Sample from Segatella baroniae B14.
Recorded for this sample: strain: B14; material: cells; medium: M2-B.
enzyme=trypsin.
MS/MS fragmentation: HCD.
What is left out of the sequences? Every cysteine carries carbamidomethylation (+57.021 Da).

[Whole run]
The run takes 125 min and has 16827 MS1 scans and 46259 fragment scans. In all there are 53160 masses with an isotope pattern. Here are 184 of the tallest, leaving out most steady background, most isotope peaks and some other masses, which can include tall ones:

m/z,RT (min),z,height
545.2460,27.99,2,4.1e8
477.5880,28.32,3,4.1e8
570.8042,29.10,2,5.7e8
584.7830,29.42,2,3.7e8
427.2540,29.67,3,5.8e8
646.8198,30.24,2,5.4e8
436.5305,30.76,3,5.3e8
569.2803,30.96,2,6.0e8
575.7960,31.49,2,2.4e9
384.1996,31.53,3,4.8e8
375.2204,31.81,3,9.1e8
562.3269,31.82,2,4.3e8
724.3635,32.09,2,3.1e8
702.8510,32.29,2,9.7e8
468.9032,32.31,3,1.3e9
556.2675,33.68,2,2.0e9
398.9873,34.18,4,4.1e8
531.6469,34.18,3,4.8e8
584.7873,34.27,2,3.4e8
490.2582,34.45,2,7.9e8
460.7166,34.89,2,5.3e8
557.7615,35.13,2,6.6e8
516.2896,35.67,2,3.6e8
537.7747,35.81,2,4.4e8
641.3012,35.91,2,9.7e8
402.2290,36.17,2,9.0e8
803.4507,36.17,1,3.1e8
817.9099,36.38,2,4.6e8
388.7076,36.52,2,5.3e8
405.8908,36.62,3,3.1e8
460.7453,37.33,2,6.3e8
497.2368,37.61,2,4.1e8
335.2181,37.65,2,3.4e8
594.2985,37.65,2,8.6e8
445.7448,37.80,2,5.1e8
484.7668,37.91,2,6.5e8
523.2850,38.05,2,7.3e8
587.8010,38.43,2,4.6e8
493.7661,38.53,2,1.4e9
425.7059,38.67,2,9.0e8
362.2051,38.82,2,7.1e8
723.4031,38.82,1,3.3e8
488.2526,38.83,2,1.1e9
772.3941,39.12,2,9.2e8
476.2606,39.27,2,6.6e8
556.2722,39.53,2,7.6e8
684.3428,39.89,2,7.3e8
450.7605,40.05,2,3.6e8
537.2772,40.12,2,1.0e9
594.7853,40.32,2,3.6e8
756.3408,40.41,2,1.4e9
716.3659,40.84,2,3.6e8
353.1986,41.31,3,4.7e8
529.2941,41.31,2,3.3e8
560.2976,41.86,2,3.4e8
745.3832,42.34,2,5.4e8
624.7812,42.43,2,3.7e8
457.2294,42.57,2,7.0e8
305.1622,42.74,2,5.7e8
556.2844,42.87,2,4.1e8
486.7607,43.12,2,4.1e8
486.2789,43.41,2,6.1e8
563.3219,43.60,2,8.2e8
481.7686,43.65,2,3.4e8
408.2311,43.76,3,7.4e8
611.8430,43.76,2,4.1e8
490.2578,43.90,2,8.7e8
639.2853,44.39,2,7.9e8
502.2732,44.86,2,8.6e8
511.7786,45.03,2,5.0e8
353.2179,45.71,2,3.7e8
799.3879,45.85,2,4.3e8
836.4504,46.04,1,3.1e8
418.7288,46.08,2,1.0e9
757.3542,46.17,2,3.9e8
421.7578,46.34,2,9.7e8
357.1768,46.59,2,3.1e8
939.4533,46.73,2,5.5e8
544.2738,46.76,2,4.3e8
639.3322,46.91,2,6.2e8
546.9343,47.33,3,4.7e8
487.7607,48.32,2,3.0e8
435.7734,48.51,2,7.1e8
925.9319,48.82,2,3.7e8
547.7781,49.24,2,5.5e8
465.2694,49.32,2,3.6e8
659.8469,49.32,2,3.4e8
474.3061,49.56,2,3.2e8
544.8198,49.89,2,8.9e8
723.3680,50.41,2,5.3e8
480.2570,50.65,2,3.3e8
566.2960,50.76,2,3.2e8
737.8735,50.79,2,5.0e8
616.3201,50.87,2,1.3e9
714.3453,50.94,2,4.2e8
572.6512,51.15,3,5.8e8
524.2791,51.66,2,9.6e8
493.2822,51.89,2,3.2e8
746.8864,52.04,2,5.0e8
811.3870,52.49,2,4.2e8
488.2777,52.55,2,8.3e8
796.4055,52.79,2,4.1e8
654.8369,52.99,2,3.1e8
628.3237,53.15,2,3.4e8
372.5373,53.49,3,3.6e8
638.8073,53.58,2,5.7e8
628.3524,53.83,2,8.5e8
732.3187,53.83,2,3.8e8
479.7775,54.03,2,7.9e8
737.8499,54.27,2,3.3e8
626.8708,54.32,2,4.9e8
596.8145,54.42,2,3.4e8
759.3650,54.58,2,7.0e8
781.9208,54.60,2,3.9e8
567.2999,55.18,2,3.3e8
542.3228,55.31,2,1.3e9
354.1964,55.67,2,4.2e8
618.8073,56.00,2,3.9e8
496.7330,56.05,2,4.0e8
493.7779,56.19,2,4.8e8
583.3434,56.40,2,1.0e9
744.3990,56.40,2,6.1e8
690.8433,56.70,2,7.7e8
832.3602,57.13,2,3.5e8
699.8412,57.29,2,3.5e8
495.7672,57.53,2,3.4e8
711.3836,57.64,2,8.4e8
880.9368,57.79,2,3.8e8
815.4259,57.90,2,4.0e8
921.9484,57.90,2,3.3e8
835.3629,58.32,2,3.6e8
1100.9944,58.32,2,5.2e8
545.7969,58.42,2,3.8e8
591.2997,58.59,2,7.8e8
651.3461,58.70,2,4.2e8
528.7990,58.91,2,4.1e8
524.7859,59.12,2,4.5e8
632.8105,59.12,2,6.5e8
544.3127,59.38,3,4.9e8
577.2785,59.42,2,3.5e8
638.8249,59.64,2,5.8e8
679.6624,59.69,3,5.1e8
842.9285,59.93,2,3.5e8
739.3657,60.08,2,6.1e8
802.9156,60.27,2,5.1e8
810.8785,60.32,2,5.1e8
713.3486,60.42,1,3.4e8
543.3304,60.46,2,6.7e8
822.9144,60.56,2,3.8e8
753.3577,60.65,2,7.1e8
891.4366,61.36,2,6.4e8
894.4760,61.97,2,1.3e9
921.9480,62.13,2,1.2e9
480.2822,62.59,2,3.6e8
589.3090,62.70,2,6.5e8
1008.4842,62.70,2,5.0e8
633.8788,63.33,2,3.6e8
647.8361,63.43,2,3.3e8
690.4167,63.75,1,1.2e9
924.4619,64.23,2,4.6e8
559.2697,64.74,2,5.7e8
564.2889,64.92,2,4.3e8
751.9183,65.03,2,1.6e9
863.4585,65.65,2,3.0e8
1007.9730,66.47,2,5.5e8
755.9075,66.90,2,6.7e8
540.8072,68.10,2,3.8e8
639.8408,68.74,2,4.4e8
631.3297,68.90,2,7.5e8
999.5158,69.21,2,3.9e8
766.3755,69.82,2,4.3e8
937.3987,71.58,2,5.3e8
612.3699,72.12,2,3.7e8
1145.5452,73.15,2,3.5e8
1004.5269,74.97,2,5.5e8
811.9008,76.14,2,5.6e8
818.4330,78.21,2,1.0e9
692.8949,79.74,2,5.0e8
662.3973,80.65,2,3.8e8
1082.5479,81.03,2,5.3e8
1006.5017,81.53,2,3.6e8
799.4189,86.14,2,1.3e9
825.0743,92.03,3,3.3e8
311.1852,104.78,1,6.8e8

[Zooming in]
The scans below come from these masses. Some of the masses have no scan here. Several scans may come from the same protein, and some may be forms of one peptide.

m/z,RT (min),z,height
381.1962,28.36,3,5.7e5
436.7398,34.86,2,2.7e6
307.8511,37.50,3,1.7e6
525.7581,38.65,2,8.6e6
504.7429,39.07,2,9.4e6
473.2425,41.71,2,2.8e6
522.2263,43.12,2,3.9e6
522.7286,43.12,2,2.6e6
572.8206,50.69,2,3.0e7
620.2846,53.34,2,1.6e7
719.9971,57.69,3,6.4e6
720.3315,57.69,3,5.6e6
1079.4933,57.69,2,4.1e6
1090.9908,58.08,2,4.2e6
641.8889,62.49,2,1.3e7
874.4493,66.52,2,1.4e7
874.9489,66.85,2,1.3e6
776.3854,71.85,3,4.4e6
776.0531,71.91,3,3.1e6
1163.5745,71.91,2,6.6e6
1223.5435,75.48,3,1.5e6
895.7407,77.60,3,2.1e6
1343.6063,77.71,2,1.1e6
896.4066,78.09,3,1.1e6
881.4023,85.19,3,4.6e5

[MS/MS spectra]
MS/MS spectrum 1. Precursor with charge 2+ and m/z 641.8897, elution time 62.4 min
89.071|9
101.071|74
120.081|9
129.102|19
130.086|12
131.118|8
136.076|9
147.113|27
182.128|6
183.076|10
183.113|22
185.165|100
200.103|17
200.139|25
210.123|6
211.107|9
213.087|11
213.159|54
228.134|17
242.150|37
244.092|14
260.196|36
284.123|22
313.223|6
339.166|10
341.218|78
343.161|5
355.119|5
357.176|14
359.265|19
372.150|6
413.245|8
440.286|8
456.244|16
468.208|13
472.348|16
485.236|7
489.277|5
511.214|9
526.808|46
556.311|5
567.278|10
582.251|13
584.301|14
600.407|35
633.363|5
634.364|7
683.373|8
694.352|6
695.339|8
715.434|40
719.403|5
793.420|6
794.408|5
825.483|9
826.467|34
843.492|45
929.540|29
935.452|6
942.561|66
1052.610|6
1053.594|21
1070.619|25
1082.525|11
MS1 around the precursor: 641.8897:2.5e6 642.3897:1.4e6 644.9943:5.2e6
Candidate: VLQVQDGALVLK
Estimated confidence: 0.99
Protein: Uncharacterized protein (PBR_1962, D8DWD2, Segatella baroniae)
Peak labels: 101.07 [imm(Q)], 129.10 [y1-H2O], 130.09 [y1-NH3], 147.11 [y1], 185.17 [a2], 200.14 [internal-QV-CO], 213.16 [b2], 228.13 [internal-QV], 242.15 [internal-LQ], 244.09 [internal-QD], 260.20 [y2], 313.22 [a3], 341.22 [b3], 343.16 [internal-VQD], 357.18 [internal-DGAL], 359.27 [y3], 372.15 [internal-QDGA], 413.25 [y8-H2O^2], 440.29 [b4], 472.35 [y4], 526.81 [y10-H2O^2], 600.41 [y6], 683.37 [b6], 715.43 [y7], 793.42 [b8-H2O], 794.41 [b8-NH3], 825.48 [y8-H2O], 826.47 [y8-NH3], 843.49 [y8], 942.56 [y9], 1052.61 [y10-H2O], 1053.59 [y10-NH3], 1070.62 [y10]

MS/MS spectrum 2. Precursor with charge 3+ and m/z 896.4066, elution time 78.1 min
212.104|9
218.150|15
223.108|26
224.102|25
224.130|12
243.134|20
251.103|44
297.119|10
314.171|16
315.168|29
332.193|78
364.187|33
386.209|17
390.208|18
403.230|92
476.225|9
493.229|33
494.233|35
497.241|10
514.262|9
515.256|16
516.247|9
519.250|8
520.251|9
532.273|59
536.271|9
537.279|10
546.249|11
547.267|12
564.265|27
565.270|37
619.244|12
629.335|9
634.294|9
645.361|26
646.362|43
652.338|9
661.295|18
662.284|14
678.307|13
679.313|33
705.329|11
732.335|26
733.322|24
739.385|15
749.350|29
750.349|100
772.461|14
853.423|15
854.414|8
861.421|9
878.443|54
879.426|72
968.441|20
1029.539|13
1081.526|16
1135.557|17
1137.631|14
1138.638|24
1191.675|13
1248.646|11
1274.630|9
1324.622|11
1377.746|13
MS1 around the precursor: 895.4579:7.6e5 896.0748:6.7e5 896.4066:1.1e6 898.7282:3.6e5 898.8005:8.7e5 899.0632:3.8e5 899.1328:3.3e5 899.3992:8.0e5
Candidate: NSVGSGAYDYSFLNELDNSYVSQR at M+2
Estimated confidence: 0.85
Protein: Putative membrane protein (PBR_0103, D8E0Q3, Segatella baroniae)
Peak labels: 390.21 [y3], 652.34 [y5], 739.39 [y6], 853.42 [y7], 968.44 [y8], 1081.53 [y9], 1324.62 [y11]

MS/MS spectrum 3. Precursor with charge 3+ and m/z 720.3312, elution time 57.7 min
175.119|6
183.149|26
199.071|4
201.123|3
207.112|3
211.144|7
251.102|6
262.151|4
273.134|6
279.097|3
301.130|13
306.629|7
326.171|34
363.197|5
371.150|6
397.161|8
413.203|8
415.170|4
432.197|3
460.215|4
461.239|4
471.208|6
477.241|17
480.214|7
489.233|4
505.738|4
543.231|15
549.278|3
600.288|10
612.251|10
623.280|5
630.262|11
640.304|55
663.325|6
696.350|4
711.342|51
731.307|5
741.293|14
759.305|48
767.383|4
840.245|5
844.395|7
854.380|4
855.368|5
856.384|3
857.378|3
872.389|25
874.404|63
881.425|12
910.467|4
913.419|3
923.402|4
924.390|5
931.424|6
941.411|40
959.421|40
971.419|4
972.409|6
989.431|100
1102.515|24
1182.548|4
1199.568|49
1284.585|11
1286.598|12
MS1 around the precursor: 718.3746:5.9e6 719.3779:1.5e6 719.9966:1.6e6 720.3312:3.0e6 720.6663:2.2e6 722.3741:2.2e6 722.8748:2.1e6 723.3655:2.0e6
Candidate: HYNQSELSPIDYAYNTSR at M+1
Estimated confidence: 0.99
Protein: Putative membrane protein (PBR_0103, D8E0Q3, Segatella baroniae)
Peak labels: 175.12 [y1], 183.15 [internal-PI-CO], 201.12 [internal-LS], 211.14 [internal-PI], 251.10 [internal-DY-CO], 262.15 [y2], 273.13 [a2], 279.10 [internal-DY], 301.13 [b2], 306.63 [b5-H2O^2], 326.17 [internal-PID], 363.20 [y3], 371.15 [b6-H2O^2], 397.16 [b3-H2O], 413.20 [internal-SPID], 415.17 [b3], 460.22 [y4-NH3], 471.21 [b8-H2O^2], 477.24 [y4], 480.21 [b8^2], 489.23 [internal-PIDY], 543.23 [b4], 600.29 [y10^2], 612.25 [b5-H2O], 623.28 [y5-NH3], 630.26 [b5], 640.30 [y5], 711.34 [y6], 731.31 [a6], 741.29 [b6-H2O], 759.31 [b6], 844.40 [a7], 854.38 [b7-H2O], 855.37 [b7-NH3], 857.38 [y7-NH3], 872.39 [b7], 874.40 [y7], 931.42 [a8], 941.41 [b8-H2O], 959.42 [b8], 971.42 [y8-H2O], 972.41 [y8-NH3], 989.43 [y8], 1102.52 [y9], 1182.55 [y10-NH3], 1199.57 [y10], 1284.59 [b11], 1286.60 [y11]

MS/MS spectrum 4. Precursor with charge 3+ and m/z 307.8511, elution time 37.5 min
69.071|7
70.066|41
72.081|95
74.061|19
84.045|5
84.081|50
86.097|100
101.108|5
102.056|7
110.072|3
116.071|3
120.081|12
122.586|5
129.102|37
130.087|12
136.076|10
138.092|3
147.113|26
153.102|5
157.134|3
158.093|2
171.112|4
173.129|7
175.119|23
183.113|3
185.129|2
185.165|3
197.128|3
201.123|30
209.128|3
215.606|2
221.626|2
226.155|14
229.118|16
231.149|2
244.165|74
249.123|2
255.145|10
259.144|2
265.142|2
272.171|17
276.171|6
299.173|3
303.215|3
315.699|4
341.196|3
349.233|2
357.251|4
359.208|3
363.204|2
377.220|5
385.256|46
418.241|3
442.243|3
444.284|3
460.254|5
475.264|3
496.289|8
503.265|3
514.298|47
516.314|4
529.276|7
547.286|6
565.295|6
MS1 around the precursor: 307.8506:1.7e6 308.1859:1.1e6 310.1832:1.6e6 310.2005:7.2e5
Candidate: KFTTSIPK
Estimated confidence: 0.99
Protein: Putative membrane protein (PBR_0103, D8E0Q3, Segatella baroniae)
Peak labels: 70.07 [imm(P)], 74.06 [y1^2], 84.08 [imm(K-NH3)], 86.10 [imm(L/I)], 101.11 [a1], 120.08 [imm(F)], 122.59 [y2^2], 129.10 [y1-H2O], 130.09 [y1-NH3], 147.11 [y1], 226.16 [y2-H2O], 244.17 [y2], 259.14 [b2-NH3], 276.17 [b2], 357.25 [y3], 359.21 [b3-H2O], 377.22 [b3], 444.28 [y4], 460.25 [b4-H2O], 547.29 [b5-H2O], 565.30 [b5]

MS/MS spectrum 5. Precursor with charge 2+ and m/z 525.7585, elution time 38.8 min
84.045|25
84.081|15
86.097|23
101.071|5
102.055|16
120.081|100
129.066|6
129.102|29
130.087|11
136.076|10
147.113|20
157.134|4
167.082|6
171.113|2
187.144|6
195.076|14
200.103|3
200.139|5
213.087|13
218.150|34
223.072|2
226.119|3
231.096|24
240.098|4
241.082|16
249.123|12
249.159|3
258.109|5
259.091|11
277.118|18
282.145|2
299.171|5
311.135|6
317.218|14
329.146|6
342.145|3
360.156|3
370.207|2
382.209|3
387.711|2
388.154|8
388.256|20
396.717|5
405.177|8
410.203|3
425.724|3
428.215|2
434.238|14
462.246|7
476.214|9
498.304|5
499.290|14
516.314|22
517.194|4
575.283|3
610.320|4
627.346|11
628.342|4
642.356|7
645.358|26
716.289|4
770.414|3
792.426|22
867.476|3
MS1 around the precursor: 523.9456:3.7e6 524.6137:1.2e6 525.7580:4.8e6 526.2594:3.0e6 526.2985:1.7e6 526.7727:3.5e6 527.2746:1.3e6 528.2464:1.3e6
Candidate: EEFEQAVAK
Estimated confidence: 0.99
Protein: Putative membrane protein (PBR_0103, D8E0Q3, Segatella baroniae)
Peak labels: 84.05 [imm(E-H2O)], 84.08 [imm(K-NH3)], 101.07 [imm(Q)], 102.06 [a1], 120.08 [imm(F)], 129.10 [y1-H2O], 130.09 [y1-NH3], 147.11 [y1], 171.11 [internal-AV], 200.10 [internal-QA], 200.14 [y2-H2O], 218.15 [y2], 231.10 [a2], 240.10 [internal-EQ-H2O], 241.08 [b2-H2O], 249.12 [internal-EF-CO], 258.11 [internal-EQ], 259.09 [b2], 277.12 [internal-EF], 299.17 [internal-QAV], 311.14 [internal-EQA-H2O], 317.22 [y3], 329.15 [internal-EQA], 370.21 [internal-QAVA], 387.71 [y7-H2O^2], 388.15 [b3-H2O], 388.26 [y4], 396.72 [y7^2], 405.18 [internal-FEQ], 428.22 [internal-EQAV], 476.21 [internal-FEQA], 499.29 [y5-NH3], 516.31 [y5], 517.19 [b4-H2O], 627.35 [y6-H2O], 645.36 [y6], 716.29 [b6-H2O], 792.43 [y7]

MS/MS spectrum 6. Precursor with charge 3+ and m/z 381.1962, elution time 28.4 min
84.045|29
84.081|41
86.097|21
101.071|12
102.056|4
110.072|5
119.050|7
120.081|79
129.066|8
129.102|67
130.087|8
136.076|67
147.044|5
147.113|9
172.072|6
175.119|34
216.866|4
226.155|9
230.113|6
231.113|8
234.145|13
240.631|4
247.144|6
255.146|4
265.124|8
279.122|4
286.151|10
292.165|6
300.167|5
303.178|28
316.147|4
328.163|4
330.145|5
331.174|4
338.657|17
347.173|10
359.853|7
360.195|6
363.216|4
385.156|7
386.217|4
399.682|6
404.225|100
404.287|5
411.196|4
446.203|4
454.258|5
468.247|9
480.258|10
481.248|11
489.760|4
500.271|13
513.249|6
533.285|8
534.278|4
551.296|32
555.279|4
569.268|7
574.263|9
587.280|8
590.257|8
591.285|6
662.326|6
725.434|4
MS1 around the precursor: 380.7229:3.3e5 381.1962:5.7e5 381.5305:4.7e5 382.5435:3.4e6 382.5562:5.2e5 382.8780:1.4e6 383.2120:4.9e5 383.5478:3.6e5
Candidate: YKGNQFTQR
Estimated confidence: 0.99
Protein: Putative membrane protein (PBR_0103, D8E0Q3, Segatella baroniae)
Peak labels: 84.05 [imm(Q-NH3)], 84.08 [imm(K-NH3)], 101.07 [imm(Q)], 120.08 [imm(F)], 136.08 [imm(Y)], 172.07 [internal-GN], 175.12 [y1], 230.11 [internal-TQ], 286.15 [y2-NH3], 292.17 [b2], 300.17 [internal-KGN], 303.18 [y2], 331.17 [b3-H2O], 386.22 [y3-H2O], 404.23 [y3], 446.20 [b4-NH3], 481.25 [y8-NH3^2], 489.76 [y8^2], 533.29 [y4-H2O], 551.30 [y4], 574.26 [b5-NH3], 591.29 [b5], 662.33 [y5-NH3]

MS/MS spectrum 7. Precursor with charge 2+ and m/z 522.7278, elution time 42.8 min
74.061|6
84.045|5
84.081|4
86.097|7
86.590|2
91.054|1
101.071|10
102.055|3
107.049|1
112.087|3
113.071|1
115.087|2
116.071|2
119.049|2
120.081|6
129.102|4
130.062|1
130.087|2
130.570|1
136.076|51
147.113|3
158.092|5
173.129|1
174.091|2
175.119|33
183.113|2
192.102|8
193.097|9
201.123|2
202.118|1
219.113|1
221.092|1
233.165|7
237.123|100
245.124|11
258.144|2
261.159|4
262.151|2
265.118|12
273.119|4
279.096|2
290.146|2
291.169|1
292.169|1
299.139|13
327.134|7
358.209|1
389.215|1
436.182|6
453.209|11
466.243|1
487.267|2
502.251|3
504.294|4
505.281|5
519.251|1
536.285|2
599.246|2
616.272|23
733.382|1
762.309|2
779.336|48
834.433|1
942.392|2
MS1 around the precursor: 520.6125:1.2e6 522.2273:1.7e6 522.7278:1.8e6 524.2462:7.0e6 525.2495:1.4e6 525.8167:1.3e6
Candidate: TYYYYDR at M+1
Estimated confidence: 0.99
Protein: Uncharacterized protein (PBR_1962, D8DWD2, Segatella baroniae)
Peak labels: 74.06 [a1], 112.09 [imm(R-NH3)], 136.08 [imm(Y)], 158.09 [y1-NH3], 175.12 [y1], 237.12 [a2], 265.12 [b2], 273.12 [y2-NH3], 279.10 [internal-YD], 290.15 [y2], 299.14 [internal-YY-CO], 327.13 [internal-YY], 436.18 [y3-NH3], 453.21 [y3], 599.25 [y4-NH3], 616.27 [y4], 762.31 [y5-NH3], 779.34 [y5], 942.39 [y6]

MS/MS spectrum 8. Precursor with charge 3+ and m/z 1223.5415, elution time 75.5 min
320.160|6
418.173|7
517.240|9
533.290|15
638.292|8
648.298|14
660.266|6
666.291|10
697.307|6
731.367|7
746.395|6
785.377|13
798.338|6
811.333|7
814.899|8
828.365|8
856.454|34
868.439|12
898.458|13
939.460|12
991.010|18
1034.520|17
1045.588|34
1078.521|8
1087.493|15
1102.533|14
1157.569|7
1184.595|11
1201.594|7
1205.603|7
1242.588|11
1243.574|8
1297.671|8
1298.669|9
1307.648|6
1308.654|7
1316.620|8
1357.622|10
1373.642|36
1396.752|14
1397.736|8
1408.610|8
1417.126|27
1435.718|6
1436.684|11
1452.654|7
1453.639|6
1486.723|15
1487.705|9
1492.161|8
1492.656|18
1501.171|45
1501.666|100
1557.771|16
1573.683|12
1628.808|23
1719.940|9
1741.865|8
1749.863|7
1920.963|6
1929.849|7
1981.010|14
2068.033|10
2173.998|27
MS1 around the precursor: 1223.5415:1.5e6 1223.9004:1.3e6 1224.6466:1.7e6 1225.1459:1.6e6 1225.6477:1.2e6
Candidate: MSQYGVPAPTNSEMPFGGELSEDNTELHDWTAR at M+2
Estimated confidence: 0.90
Protein: Putative membrane protein (PBR_0103, D8E0Q3, Segatella baroniae)
Peak labels: 320.16 [internal-YGV], 533.29 [y4], 648.30 [y5], 660.27 [internal-PTNSEM], 666.29 [b6], 785.38 [y6], 898.46 [y7], 1087.49 [y19^2], 1242.59 [y10], 1357.62 [y11], 1408.61 [y25-NH3^2], 1417.13 [y25^2], 1452.65 [y26^2], 1492.16 [y27-H2O^2], 1492.66 [y27-NH3^2], 1501.17 [y27^2], 1501.67 [b28-NH3^2], 1573.68 [y13], 1929.85 [y17], 2174.00 [y19]

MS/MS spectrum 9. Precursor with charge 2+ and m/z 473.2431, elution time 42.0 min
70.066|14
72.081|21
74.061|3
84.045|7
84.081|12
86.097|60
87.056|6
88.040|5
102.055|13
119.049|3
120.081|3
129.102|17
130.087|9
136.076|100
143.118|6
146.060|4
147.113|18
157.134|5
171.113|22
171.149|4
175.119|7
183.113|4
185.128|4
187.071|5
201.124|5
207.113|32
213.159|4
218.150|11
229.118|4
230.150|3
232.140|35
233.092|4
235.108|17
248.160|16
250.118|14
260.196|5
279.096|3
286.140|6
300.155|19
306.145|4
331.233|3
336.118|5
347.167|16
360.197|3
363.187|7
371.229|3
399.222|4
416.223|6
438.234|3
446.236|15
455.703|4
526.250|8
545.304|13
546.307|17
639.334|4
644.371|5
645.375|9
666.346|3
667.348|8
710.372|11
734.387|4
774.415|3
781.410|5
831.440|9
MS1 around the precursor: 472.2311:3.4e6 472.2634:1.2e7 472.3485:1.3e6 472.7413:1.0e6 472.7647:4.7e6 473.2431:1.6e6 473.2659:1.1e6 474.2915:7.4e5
Candidate: YAALYDTK at M+1
Estimated confidence: 0.99
Protein: Uncharacterized protein (PBR_1962, D8DWD2, Segatella baroniae)
Peak labels: 74.06 [imm(T)], 84.08 [imm(K-NH3)], 86.10 [imm(L/I)], 88.04 [imm(D)], 129.10 [y1-H2O], 130.09 [y1-NH3], 136.08 [imm(Y)], 147.11 [y1], 157.13 [internal-AL-CO], 185.13 [internal-AL], 207.11 [a2], 230.15 [y2-H2O], 235.11 [b2], 248.16 [y2], 279.10 [internal-YD], 306.15 [b3], 363.19 [y3], 526.25 [y4], 639.33 [y5], 710.37 [y6], 781.41 [y7]

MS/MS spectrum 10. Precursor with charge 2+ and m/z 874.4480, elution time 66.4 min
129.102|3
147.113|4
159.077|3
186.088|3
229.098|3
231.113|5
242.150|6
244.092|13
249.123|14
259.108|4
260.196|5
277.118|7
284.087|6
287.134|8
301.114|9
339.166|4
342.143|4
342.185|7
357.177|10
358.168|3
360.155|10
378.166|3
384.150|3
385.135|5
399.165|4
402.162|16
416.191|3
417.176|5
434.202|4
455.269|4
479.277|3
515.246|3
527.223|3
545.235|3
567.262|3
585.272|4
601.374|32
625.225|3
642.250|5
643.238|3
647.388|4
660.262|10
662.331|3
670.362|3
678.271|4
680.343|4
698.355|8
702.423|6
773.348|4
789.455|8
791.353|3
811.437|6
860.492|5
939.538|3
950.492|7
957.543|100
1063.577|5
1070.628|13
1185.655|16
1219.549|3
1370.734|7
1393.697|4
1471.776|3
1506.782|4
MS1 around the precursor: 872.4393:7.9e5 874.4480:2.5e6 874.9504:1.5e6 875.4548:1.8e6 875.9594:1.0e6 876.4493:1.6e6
Candidate: EFTGQDLPASTPMIIK
Estimated confidence: 0.99
Protein: Uncharacterized protein (PBR_1962, D8DWD2, Segatella baroniae)
Peak labels: 129.10 [y1-H2O], 147.11 [y1], 159.08 [internal-TG], 186.09 [internal-GQ], 244.09 [internal-QD], 249.12 [a2], 259.11 [b2-H2O], 260.20 [y2], 277.12 [b2], 287.13 [internal-TGQ], 301.11 [internal-GQD], 342.19 [internal-PMI], 357.18 [internal-QDL], 360.16 [b3-H2O], 378.17 [b3], 402.16 [internal-TGQD], 417.18 [b4-H2O], 434.20 [internal-FTGQ], 455.27 [internal-PMII], 479.28 [y9^2], 545.24 [b5-H2O], 585.27 [internal-PASTPM], 601.37 [y5], 660.26 [b6-H2O], 678.27 [b6], 702.42 [y6], 773.35 [b7-H2O], 789.46 [y7], 791.35 [b7], 860.49 [y8], 939.54 [y9-H2O], 957.54 [y9], 1070.63 [y10], 1185.66 [y11], 1370.73 [y13], 1471.78 [y14]

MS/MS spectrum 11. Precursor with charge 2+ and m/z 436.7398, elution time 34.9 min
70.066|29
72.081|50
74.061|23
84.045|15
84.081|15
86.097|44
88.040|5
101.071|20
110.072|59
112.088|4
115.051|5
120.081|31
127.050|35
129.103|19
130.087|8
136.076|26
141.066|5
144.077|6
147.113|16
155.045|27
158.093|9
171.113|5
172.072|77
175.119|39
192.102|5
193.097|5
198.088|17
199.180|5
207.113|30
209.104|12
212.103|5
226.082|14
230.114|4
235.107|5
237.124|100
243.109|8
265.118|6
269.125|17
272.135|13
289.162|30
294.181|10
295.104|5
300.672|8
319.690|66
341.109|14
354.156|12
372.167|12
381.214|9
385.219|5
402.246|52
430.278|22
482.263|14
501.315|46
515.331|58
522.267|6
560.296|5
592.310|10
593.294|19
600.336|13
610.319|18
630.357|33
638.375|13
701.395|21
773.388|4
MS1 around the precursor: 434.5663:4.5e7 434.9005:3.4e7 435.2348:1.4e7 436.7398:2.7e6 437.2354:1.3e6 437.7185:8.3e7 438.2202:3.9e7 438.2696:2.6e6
Candidate: SFHAAALR
Estimated confidence: 0.98
Protein: Putative membrane protein (PBR_0103, D8E0Q3, Segatella baroniae)
Peak labels: 86.10 [imm(L/I)], 110.07 [imm(H)], 112.09 [imm(R-NH3)], 120.08 [imm(F)], 158.09 [y1-NH3], 175.12 [y1], 207.11 [a2], 235.11 [b2], 319.69 [y6^2], 354.16 [b3-H2O], 372.17 [b3], 430.28 [y4], 501.32 [y5], 638.38 [y6]
Probably mixed in: GNADLINR (2+), giving 172.07 [b2], 243.11 [b3], 289.16 [y2], 402.25 [y3], 515.33 [y4], 630.36 [y5], 701.40 [y6]

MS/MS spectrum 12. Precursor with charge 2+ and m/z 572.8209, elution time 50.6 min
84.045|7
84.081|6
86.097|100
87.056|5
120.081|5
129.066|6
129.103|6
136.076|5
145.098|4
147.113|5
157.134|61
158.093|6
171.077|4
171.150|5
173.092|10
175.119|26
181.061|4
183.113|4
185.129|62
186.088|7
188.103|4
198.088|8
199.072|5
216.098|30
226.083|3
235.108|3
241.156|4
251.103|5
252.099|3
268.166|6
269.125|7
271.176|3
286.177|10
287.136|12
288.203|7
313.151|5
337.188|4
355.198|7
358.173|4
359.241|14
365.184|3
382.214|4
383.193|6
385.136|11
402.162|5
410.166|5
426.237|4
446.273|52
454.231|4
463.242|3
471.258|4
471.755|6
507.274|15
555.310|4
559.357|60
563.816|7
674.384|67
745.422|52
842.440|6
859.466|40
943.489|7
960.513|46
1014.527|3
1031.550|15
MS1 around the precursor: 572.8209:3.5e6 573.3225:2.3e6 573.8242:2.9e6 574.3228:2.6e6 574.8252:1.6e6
Candidate: LATNADLSAIR
Estimated confidence: 0.99
Protein: Uncharacterized protein (PBR_1962, D8DWD2, Segatella baroniae)
Peak labels: 86.10 [imm(L/I)], 87.06 [imm(N)], 145.10 [internal-AT-CO], 157.13 [a2], 158.09 [y1-NH3], 173.09 [internal-AT], 175.12 [y1], 185.13 [b2], 186.09 [internal-NA], 188.10 [internal-TN-CO], 198.09 [internal-TN-H2O], 216.10 [internal-TN], 268.17 [b3-H2O], 269.13 [internal-ATN-H2O], 271.18 [y2-NH3], 286.18 [b3], 287.14 [internal-ATN], 288.20 [y2], 358.17 [internal-ATNA], 359.24 [y3], 383.19 [b4-NH3], 402.16 [internal-TNAD], 446.27 [y4], 454.23 [b5-NH3], 471.26 [b5], 471.76 [y9-H2O^2], 507.27 [y10-H2O^2], 559.36 [y5], 563.82 [parent-H2O^2], 674.38 [y6], 745.42 [y7], 842.44 [y8-NH3], 859.47 [y8], 943.49 [y9-NH3], 960.51 [y9], 1014.53 [y10-NH3], 1031.55 [y10]

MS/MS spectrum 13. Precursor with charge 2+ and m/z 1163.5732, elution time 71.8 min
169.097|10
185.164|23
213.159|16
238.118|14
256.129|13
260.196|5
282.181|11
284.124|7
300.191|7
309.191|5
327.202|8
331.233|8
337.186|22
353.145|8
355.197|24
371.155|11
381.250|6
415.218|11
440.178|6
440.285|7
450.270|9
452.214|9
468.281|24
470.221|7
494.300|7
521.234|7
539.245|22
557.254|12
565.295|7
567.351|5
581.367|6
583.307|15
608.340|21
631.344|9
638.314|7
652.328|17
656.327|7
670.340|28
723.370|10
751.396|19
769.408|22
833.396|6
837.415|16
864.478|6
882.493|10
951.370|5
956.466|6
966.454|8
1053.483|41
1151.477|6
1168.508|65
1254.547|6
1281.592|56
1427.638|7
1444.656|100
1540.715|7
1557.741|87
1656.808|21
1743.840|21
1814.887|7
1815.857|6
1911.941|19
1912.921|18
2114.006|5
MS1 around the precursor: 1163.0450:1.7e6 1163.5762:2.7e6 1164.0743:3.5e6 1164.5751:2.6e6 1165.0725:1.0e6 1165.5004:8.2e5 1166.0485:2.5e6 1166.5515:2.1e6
Candidate: IVSDPASVIYIDSENDNYALK
Estimated confidence: 0.99
Protein: Uncharacterized protein (PBR_1962, D8DWD2, Segatella baroniae)
Peak labels: 169.10 [internal-PA], 185.16 [a2], 213.16 [b2], 238.12 [internal-PAS-H2O], 256.13 [internal-PAS], 260.20 [y2], 282.18 [b3-H2O], 284.12 [internal-DPA], 300.19 [b3], 331.23 [y3], 355.20 [internal-PASV], 371.16 [internal-SDPA], 415.22 [b4], 468.28 [internal-PASVI], 494.30 [y4], 565.30 [b6-H2O], 583.31 [b6], 608.34 [y5], 631.34 [internal-PASVIY], 652.33 [b7-H2O], 670.34 [b7], 723.37 [y6], 751.40 [b8-H2O], 769.41 [b8], 837.42 [y7], 864.48 [b9-H2O], 882.49 [b9], 956.47 [y17^2], 966.45 [y8], 1053.48 [y9], 1151.48 [y10-NH3], 1168.51 [y10], 1281.59 [y11], 1427.64 [y12-NH3], 1444.66 [y12], 1540.72 [y13-NH3], 1557.74 [y13], 1656.81 [y14], 1743.84 [y15], 1814.89 [y16], 1911.94 [y17], 2114.01 [y19]

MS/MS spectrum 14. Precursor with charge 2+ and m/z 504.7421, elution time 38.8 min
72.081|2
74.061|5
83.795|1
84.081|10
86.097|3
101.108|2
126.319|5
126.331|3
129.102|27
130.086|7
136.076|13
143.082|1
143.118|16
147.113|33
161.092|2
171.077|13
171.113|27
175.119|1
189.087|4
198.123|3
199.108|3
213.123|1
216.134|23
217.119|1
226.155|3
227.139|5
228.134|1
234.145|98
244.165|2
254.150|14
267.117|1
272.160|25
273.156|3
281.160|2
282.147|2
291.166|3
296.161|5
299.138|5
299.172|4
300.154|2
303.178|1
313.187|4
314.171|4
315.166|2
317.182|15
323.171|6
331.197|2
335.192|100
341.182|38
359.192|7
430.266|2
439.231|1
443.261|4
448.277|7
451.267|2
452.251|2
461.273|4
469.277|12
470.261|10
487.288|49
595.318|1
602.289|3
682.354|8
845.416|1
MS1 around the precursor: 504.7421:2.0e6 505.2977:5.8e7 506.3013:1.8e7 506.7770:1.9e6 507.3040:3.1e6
Candidate: YYSGVYTR
Estimated confidence: 0.75
Protein: Putative membrane protein (PBR_0103, D8E0Q3, Segatella baroniae), if the peptide is right
Peak labels: 72.08 [imm(V)], 74.06 [imm(T)], 136.08 [imm(Y)], 175.12 [y1], 299.14 [a2], 439.23 [y3], 595.32 [y5], 682.35 [y6], 845.42 [y7]

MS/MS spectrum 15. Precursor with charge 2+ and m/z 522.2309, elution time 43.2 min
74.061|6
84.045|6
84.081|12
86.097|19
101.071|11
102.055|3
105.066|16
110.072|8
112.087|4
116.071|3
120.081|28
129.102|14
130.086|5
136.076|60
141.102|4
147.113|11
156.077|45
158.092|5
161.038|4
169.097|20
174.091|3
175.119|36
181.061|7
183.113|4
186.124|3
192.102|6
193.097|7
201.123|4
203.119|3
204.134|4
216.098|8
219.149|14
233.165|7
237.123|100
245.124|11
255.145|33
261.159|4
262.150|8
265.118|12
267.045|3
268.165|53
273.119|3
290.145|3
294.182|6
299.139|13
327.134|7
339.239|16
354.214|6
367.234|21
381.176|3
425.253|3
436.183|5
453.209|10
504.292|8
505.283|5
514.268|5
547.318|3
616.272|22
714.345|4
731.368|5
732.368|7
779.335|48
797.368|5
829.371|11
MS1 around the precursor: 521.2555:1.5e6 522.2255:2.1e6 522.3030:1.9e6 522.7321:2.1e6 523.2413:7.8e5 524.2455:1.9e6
Candidate: TYYYYDR
Estimated confidence: 0.90
Protein: Uncharacterized protein (PBR_1962, D8DWD2, Segatella baroniae)
Peak labels: 74.06 [a1], 112.09 [imm(R-NH3)], 136.08 [imm(Y)], 158.09 [y1-NH3], 175.12 [y1], 237.12 [a2], 265.12 [b2], 273.12 [y2-NH3], 290.15 [y2], 436.18 [y3-NH3], 453.21 [y3], 616.27 [y4], 779.34 [y5]

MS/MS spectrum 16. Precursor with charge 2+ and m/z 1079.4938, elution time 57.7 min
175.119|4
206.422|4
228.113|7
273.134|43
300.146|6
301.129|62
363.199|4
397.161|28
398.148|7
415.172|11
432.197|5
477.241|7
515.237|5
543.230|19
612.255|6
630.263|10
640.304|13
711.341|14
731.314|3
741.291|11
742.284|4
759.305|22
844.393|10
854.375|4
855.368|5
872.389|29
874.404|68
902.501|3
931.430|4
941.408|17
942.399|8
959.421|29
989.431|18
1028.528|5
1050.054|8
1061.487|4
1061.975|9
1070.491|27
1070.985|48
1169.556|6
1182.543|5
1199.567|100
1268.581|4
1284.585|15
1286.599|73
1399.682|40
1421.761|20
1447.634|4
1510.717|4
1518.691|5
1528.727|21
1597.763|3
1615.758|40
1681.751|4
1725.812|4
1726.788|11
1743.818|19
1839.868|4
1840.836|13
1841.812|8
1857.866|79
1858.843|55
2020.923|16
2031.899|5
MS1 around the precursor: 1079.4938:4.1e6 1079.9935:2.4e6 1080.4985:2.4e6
Candidate: HYNQSELSPIDYAYNTSR
Estimated confidence: 0.99
Protein: Putative membrane protein (PBR_0103, D8E0Q3, Segatella baroniae)
Peak labels: 175.12 [y1], 273.13 [a2], 301.13 [b2], 363.20 [y3], 397.16 [b3-H2O], 398.15 [b3-NH3], 415.17 [b3], 477.24 [y4], 515.24 [a4], 543.23 [b4], 612.26 [b5-H2O], 630.26 [b5], 640.30 [y5], 711.34 [y6], 731.31 [a6], 741.29 [b6-H2O], 742.28 [b6-NH3], 759.31 [b6], 844.39 [a7], 854.38 [b7-H2O], 855.37 [b7-NH3], 872.39 [b7], 874.40 [y7], 931.43 [a8], 941.41 [b8-H2O], 942.40 [b8-NH3], 959.42 [b8], 989.43 [y8], 1070.49 [parent-H2O^2], 1070.99 [parent-NH3^2], 1169.56 [b10], 1182.54 [y10-NH3], 1199.57 [y10], 1268.58 [y11-H2O], 1284.59 [b11], 1286.60 [y11], 1399.68 [y12], 1510.72 [y13-H2O], 1518.69 [b13], 1528.73 [y13], 1615.76 [y14], 1681.75 [b14], 1725.81 [y15-H2O], 1726.79 [y15-NH3], 1743.82 [y15], 1840.84 [y16-NH3], 1857.87 [y16], 2020.92 [y17]

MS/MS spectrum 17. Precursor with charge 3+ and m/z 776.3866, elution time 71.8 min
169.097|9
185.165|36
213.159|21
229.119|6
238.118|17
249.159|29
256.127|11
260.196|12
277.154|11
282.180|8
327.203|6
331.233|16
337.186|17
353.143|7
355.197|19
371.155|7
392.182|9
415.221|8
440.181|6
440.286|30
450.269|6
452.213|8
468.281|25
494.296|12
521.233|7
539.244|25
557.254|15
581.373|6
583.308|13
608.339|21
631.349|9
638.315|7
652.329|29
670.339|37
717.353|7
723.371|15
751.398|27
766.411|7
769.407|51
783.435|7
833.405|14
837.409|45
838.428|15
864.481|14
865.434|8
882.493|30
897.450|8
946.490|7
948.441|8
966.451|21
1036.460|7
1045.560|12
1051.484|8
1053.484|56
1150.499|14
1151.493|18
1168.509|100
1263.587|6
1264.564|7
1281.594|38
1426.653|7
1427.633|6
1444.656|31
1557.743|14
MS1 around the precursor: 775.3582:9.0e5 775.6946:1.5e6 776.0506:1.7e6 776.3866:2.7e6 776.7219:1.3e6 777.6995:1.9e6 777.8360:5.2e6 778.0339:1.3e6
Candidate: IVSDPASVIYIDSENDNYALK at M+1
Estimated confidence: 0.99
Protein: Uncharacterized protein (PBR_1962, D8DWD2, Segatella baroniae)
Peak labels: 169.10 [internal-PA], 185.17 [a2], 213.16 [b2], 229.12 [internal-ID], 238.12 [internal-PAS-H2O], 249.16 [internal-IY-CO], 256.13 [internal-PAS], 260.20 [y2], 277.15 [internal-IY], 282.18 [b3-H2O], 331.23 [y3], 355.20 [internal-PASV], 371.16 [internal-SDPA], 392.18 [internal-YID], 415.22 [b4], 468.28 [internal-PASVI], 494.30 [y4], 583.31 [b6], 608.34 [y5], 631.35 [internal-PASVIY], 652.33 [b7-H2O], 670.34 [b7], 723.37 [y6], 751.40 [b8-H2O], 769.41 [b8], 837.41 [y7], 864.48 [b9-H2O], 882.49 [b9], 948.44 [y8-H2O], 966.45 [y8], 1036.46 [y9-NH3], 1045.56 [b10], 1053.48 [y9], 1150.50 [y10-H2O], 1151.49 [y10-NH3], 1168.51 [y10], 1263.59 [y11-H2O], 1264.56 [y11-NH3], 1281.59 [y11], 1426.65 [y12-H2O], 1427.63 [y12-NH3], 1444.66 [y12], 1557.74 [y13]

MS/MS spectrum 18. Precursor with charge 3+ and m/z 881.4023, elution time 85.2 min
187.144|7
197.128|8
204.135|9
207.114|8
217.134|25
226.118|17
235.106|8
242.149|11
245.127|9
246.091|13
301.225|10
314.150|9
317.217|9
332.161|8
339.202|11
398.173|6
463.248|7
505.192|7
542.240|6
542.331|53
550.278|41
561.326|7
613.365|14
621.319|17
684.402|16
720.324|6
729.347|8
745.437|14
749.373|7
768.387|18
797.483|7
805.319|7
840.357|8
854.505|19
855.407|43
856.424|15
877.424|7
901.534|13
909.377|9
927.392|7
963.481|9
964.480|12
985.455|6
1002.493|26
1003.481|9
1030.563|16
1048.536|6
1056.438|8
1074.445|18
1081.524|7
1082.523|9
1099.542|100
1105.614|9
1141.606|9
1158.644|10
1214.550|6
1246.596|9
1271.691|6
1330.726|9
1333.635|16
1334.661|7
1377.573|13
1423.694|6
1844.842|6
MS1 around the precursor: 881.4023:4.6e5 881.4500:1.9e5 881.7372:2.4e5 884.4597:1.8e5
Candidate: VGNDYYQSFYASFPFSFASTNTK at M+1
Estimated confidence: 0.99
Protein: Uncharacterized protein (PBR_1962, D8DWD2, Segatella baroniae)
Peak labels: 207.11 [internal-SF-CO], 217.13 [internal-FP-CO], 235.11 [internal-SF], 245.13 [internal-FP], 314.15 [internal-SFP-H2O], 332.16 [internal-SFP], 463.25 [y4], 550.28 [y5], 621.32 [y6], 768.39 [y7], 840.36 [b7], 855.41 [y8], 909.38 [b8-H2O], 927.39 [b8], 985.46 [y9-NH3], 1002.49 [y9], 1056.44 [b9-H2O], 1074.45 [b9], 1081.52 [y10-H2O], 1082.52 [y10-NH3], 1099.54 [y10], 1246.60 [y11], 1333.64 [y12], 1377.57 [b12-H2O]

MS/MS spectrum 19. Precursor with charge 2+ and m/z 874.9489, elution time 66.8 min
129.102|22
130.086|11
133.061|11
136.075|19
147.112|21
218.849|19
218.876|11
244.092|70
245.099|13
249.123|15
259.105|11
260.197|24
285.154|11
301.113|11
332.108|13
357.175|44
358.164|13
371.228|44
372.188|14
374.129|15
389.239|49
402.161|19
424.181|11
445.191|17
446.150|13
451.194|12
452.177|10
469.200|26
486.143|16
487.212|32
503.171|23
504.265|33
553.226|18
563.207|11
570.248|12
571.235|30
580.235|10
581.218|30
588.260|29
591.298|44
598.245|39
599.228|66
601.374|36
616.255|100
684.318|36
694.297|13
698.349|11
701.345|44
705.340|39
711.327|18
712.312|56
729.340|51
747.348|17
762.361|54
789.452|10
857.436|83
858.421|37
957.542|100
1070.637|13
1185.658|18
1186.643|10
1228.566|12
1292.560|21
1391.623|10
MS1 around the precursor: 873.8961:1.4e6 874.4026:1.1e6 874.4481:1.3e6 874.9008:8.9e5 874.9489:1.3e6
Candidate: EFTGQDLPASTPMIIK at M+1
Estimated confidence: 0.90
Protein: Uncharacterized protein (PBR_1962, D8DWD2, Segatella baroniae)
Peak labels: 129.10 [y1-H2O], 130.09 [y1-NH3], 147.11 [y1], 249.12 [a2], 259.11 [b2-H2O], 260.20 [y2], 601.37 [y5], 789.45 [y7], 957.54 [y9], 1070.64 [y10], 1185.66 [y11]

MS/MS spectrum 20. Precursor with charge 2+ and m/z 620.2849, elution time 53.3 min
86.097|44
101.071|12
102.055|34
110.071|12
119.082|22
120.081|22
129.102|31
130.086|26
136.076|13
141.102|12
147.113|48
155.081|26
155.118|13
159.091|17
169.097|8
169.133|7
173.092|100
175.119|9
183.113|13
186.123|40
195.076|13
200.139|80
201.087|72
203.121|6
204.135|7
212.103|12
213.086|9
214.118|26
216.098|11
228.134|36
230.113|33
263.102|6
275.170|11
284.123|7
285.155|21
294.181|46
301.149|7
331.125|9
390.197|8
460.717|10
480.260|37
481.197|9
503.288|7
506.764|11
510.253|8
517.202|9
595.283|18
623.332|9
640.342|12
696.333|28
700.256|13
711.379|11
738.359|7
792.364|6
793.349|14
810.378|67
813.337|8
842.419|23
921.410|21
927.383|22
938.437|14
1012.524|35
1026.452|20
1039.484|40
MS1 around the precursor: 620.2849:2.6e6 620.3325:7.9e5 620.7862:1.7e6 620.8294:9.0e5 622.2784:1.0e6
Candidate: AETQNTDWFK
Estimated confidence: 0.99
Protein: Putative membrane protein (PBR_0103, D8E0Q3, Segatella baroniae)
Peak labels: 101.07 [imm(Q)], 102.06 [imm(E)], 120.08 [imm(F)], 129.10 [y1-H2O], 130.09 [y1-NH3], 147.11 [y1], 159.09 [imm(W)], 173.09 [a2], 201.09 [b2], 212.10 [internal-TQ-H2O], 216.10 [internal-NT], 230.11 [internal-TQ], 284.12 [b3-H2O], 294.18 [y2], 331.13 [internal-NTD], 460.72 [y7-H2O^2], 480.26 [y3], 517.20 [internal-NTDW], 595.28 [y4], 696.33 [y5], 792.36 [y6-H2O], 793.35 [y6-NH3], 810.38 [y6], 921.41 [y7-NH3], 938.44 [y7], 1039.48 [y8]

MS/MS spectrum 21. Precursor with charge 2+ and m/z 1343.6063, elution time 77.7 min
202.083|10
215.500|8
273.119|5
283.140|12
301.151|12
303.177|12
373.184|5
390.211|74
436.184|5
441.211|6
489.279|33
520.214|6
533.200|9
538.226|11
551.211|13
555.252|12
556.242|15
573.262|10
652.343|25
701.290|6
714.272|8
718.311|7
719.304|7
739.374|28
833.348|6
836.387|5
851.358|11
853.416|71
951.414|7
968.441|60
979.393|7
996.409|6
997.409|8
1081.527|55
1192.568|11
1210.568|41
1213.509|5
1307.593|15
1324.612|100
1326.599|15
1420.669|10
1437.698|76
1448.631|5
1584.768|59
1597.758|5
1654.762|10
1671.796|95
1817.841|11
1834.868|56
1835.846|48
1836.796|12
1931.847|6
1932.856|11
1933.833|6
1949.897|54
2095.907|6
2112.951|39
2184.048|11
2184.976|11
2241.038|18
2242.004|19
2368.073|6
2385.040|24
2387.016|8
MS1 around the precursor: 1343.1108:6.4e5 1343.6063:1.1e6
Candidate: NSVGSGAYDYSFLNELDNSYVSQR at M+1
Estimated confidence: 0.99
Protein: Putative membrane protein (PBR_0103, D8E0Q3, Segatella baroniae)
Peak labels: 202.08 [b2], 273.12 [internal-GSGA], 283.14 [b3-H2O], 301.15 [b3], 303.18 [y2], 373.18 [y3-NH3], 390.21 [y3], 489.28 [y4], 555.25 [b7-H2O], 556.24 [b7-NH3], 573.26 [b7], 652.34 [y5], 718.31 [b8-H2O], 719.30 [b8-NH3], 739.37 [y6], 833.35 [b9-H2O], 851.36 [b9], 853.42 [y7], 951.41 [y8-NH3], 968.44 [y8], 996.41 [b10-H2O], 997.41 [b10-H2O iso1], 1081.53 [y9], 1192.57 [y10-H2O], 1210.57 [y10], 1307.59 [y11-NH3], 1324.61 [y11], 1420.67 [y12-NH3], 1437.70 [y12], 1584.77 [y13], 1654.76 [y14-NH3], 1671.80 [y14], 1817.84 [y15-NH3], 1834.87 [y15], 1932.86 [y16-NH3], 1949.90 [y16], 2095.91 [y17-NH3], 2112.95 [y17], 2385.04 [y21]

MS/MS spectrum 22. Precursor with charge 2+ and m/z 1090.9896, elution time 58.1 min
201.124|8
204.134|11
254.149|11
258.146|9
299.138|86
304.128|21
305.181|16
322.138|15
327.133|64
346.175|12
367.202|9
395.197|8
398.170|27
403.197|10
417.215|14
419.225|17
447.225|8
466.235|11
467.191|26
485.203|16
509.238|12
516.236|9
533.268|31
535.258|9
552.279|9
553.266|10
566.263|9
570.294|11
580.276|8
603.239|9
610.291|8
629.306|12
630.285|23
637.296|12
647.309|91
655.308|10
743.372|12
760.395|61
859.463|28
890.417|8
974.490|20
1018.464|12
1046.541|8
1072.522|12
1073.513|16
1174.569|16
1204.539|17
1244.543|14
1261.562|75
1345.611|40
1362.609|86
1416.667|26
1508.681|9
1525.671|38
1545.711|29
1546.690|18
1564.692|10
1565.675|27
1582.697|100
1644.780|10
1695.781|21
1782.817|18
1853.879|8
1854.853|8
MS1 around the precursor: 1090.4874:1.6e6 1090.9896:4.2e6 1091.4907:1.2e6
Candidate: YYASLGYTGDDDVINNNTGK at M+1
Estimated confidence: 0.99
Protein: Putative membrane protein (PBR_0103, D8E0Q3, Segatella baroniae)
Peak labels: 201.12 [internal-SL], 204.13 [y2], 258.15 [internal-SLG], 299.14 [a2], 304.13 [internal-YAS-H2O], 305.18 [y3], 322.14 [internal-YAS], 327.13 [b2], 398.17 [b3], 419.23 [y4], 467.19 [b4-H2O], 485.20 [b4], 516.24 [y5-NH3], 533.27 [y5], 580.28 [b5-H2O], 629.31 [y6-H2O], 630.29 [y6-NH3], 637.30 [b6-H2O], 647.31 [y6], 655.31 [b6], 743.37 [y7-NH3], 760.40 [y7], 859.46 [y8], 974.49 [y9], 1204.54 [y11], 1244.54 [y12-NH3], 1261.56 [y12], 1362.61 [y13], 1525.67 [y14], 1564.69 [y15-H2O], 1565.68 [y15-NH3], 1582.70 [y15], 1695.78 [y16], 1782.82 [y17]

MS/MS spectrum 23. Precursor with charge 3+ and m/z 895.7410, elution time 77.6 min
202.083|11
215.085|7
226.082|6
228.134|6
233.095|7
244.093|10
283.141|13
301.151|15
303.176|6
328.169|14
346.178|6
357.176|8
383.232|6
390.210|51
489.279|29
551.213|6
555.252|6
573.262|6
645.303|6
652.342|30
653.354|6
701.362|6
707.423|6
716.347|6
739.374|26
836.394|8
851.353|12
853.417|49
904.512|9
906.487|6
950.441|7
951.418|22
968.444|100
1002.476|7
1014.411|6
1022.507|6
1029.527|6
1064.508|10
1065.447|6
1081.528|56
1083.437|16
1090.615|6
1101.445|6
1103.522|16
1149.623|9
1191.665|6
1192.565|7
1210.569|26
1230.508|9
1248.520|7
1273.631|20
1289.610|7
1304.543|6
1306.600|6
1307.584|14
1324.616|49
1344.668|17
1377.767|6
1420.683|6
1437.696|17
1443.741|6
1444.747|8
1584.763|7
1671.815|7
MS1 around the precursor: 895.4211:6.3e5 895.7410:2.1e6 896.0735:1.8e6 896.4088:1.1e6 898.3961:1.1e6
Candidate: NSVGSGAYDYSFLNELDNSYVSQR
Estimated confidence: 0.99
Protein: Putative membrane protein (PBR_0103, D8E0Q3, Segatella baroniae)
Peak labels: 202.08 [b2], 226.08 [internal-NE-H2O], 228.13 [internal-LN], 244.09 [internal-NE], 283.14 [b3-H2O], 301.15 [b3], 303.18 [y2], 357.18 [internal-LNE], 390.21 [y3], 489.28 [y4], 555.25 [b7-H2O], 573.26 [b7], 652.34 [y5], 739.37 [y6], 851.35 [b9], 853.42 [y7], 950.44 [y8-H2O], 951.42 [y8-NH3], 968.44 [y8], 1014.41 [b10], 1064.51 [y9-NH3], 1081.53 [y9], 1083.44 [b11-H2O], 1101.45 [b11], 1192.57 [y10-H2O], 1210.57 [y10], 1230.51 [b12-H2O], 1248.52 [b12], 1306.60 [y11-H2O], 1307.58 [y11-NH3], 1324.62 [y11], 1420.68 [y12-NH3], 1437.70 [y12], 1584.76 [y13]
Probably mixed in: MTIVAGLTTAEYDLYK (2+), giving 233.10 [b2], 346.18 [b3], 1002.48 [y8], 1103.52 [y9], 1273.63 [y11], 1344.67 [y12], 1443.74 [y13]

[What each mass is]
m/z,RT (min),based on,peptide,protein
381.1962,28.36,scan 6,YKGNQFTQR,Putative membrane protein (D8E0Q3)
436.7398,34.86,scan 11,SFHAAALR,Putative membrane protein (D8E0Q3)
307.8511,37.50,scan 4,KFTTSIPK,Putative membrane protein (D8E0Q3)
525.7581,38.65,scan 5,EEFEQAVAK,Putative membrane protein (D8E0Q3)
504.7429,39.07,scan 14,YYSGVYTR (uncertain),"Putative membrane protein (D8E0Q3), if the peptide is right"
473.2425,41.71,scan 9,YAALYDTK at M+1,Uncharacterized protein (D8DWD2)
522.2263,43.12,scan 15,TYYYYDR,Uncharacterized protein (D8DWD2)
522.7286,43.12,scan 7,TYYYYDR at M+1,Uncharacterized protein (D8DWD2)
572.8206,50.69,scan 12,LATNADLSAIR,Uncharacterized protein (D8DWD2)
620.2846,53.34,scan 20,AETQNTDWFK,Putative membrane protein (D8E0Q3)
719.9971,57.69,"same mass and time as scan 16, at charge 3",HYNQSELSPIDYAYNTSR,Putative membrane protein (D8E0Q3)
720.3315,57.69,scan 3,HYNQSELSPIDYAYNTSR at M+1,Putative membrane protein (D8E0Q3)
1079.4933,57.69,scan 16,HYNQSELSPIDYAYNTSR,Putative membrane protein (D8E0Q3)
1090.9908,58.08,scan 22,YYASLGYTGDDDVINNNTGK at M+1,Putative membrane protein (D8E0Q3)
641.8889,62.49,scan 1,VLQVQDGALVLK,Uncharacterized protein (D8DWD2)
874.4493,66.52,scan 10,EFTGQDLPASTPMIIK,Uncharacterized protein (D8DWD2)
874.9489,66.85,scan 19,EFTGQDLPASTPMIIK at M+1,Uncharacterized protein (D8DWD2)
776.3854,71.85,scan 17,IVSDPASVIYIDSENDNYALK at M+1,Uncharacterized protein (D8DWD2)
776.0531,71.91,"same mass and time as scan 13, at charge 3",IVSDPASVIYIDSENDNYALK,Uncharacterized protein (D8DWD2)
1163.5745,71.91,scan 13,IVSDPASVIYIDSENDNYALK,Uncharacterized protein (D8DWD2)
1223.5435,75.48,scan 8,MSQYGVPAPTNSEMPFGGELSEDNTELHDWTAR at M+2,Putative membrane protein (D8E0Q3)
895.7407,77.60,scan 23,NSVGSGAYDYSFLNELDNSYVSQR,Putative membrane protein (D8E0Q3)
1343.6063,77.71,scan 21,NSVGSGAYDYSFLNELDNSYVSQR at M+1,Putative membrane protein (D8E0Q3)
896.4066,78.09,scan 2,NSVGSGAYDYSFLNELDNSYVSQR at M+2,Putative membrane protein (D8E0Q3)
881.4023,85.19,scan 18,VGNDYYQSFYASFPFSFASTNTK at M+1,Uncharacterized protein (D8DWD2)

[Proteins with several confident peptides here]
- Scans 1, 7, 9, 10, 12, 13, 15, 17, 18 and 19: 7 peptides of Uncharacterized protein (PBR_1962, D8DWD2, Segatella baroniae). These scans cover residues 16-23, 29-67, 157-179, 197-212 and 272-283 of its 363 residues.
- Scans 2, 3, 4, 5, 6, 8, 11, 16, 20, 21, 22 and 23: 9 peptides of Putative membrane protein (PBR_0103, D8E0Q3, Segatella baroniae). These scans cover residues 29-47, 71-90, 120-137, 154-177, 218-258, 288-296 and 305-312 of its 805 residues. Scan 14 may belong here too.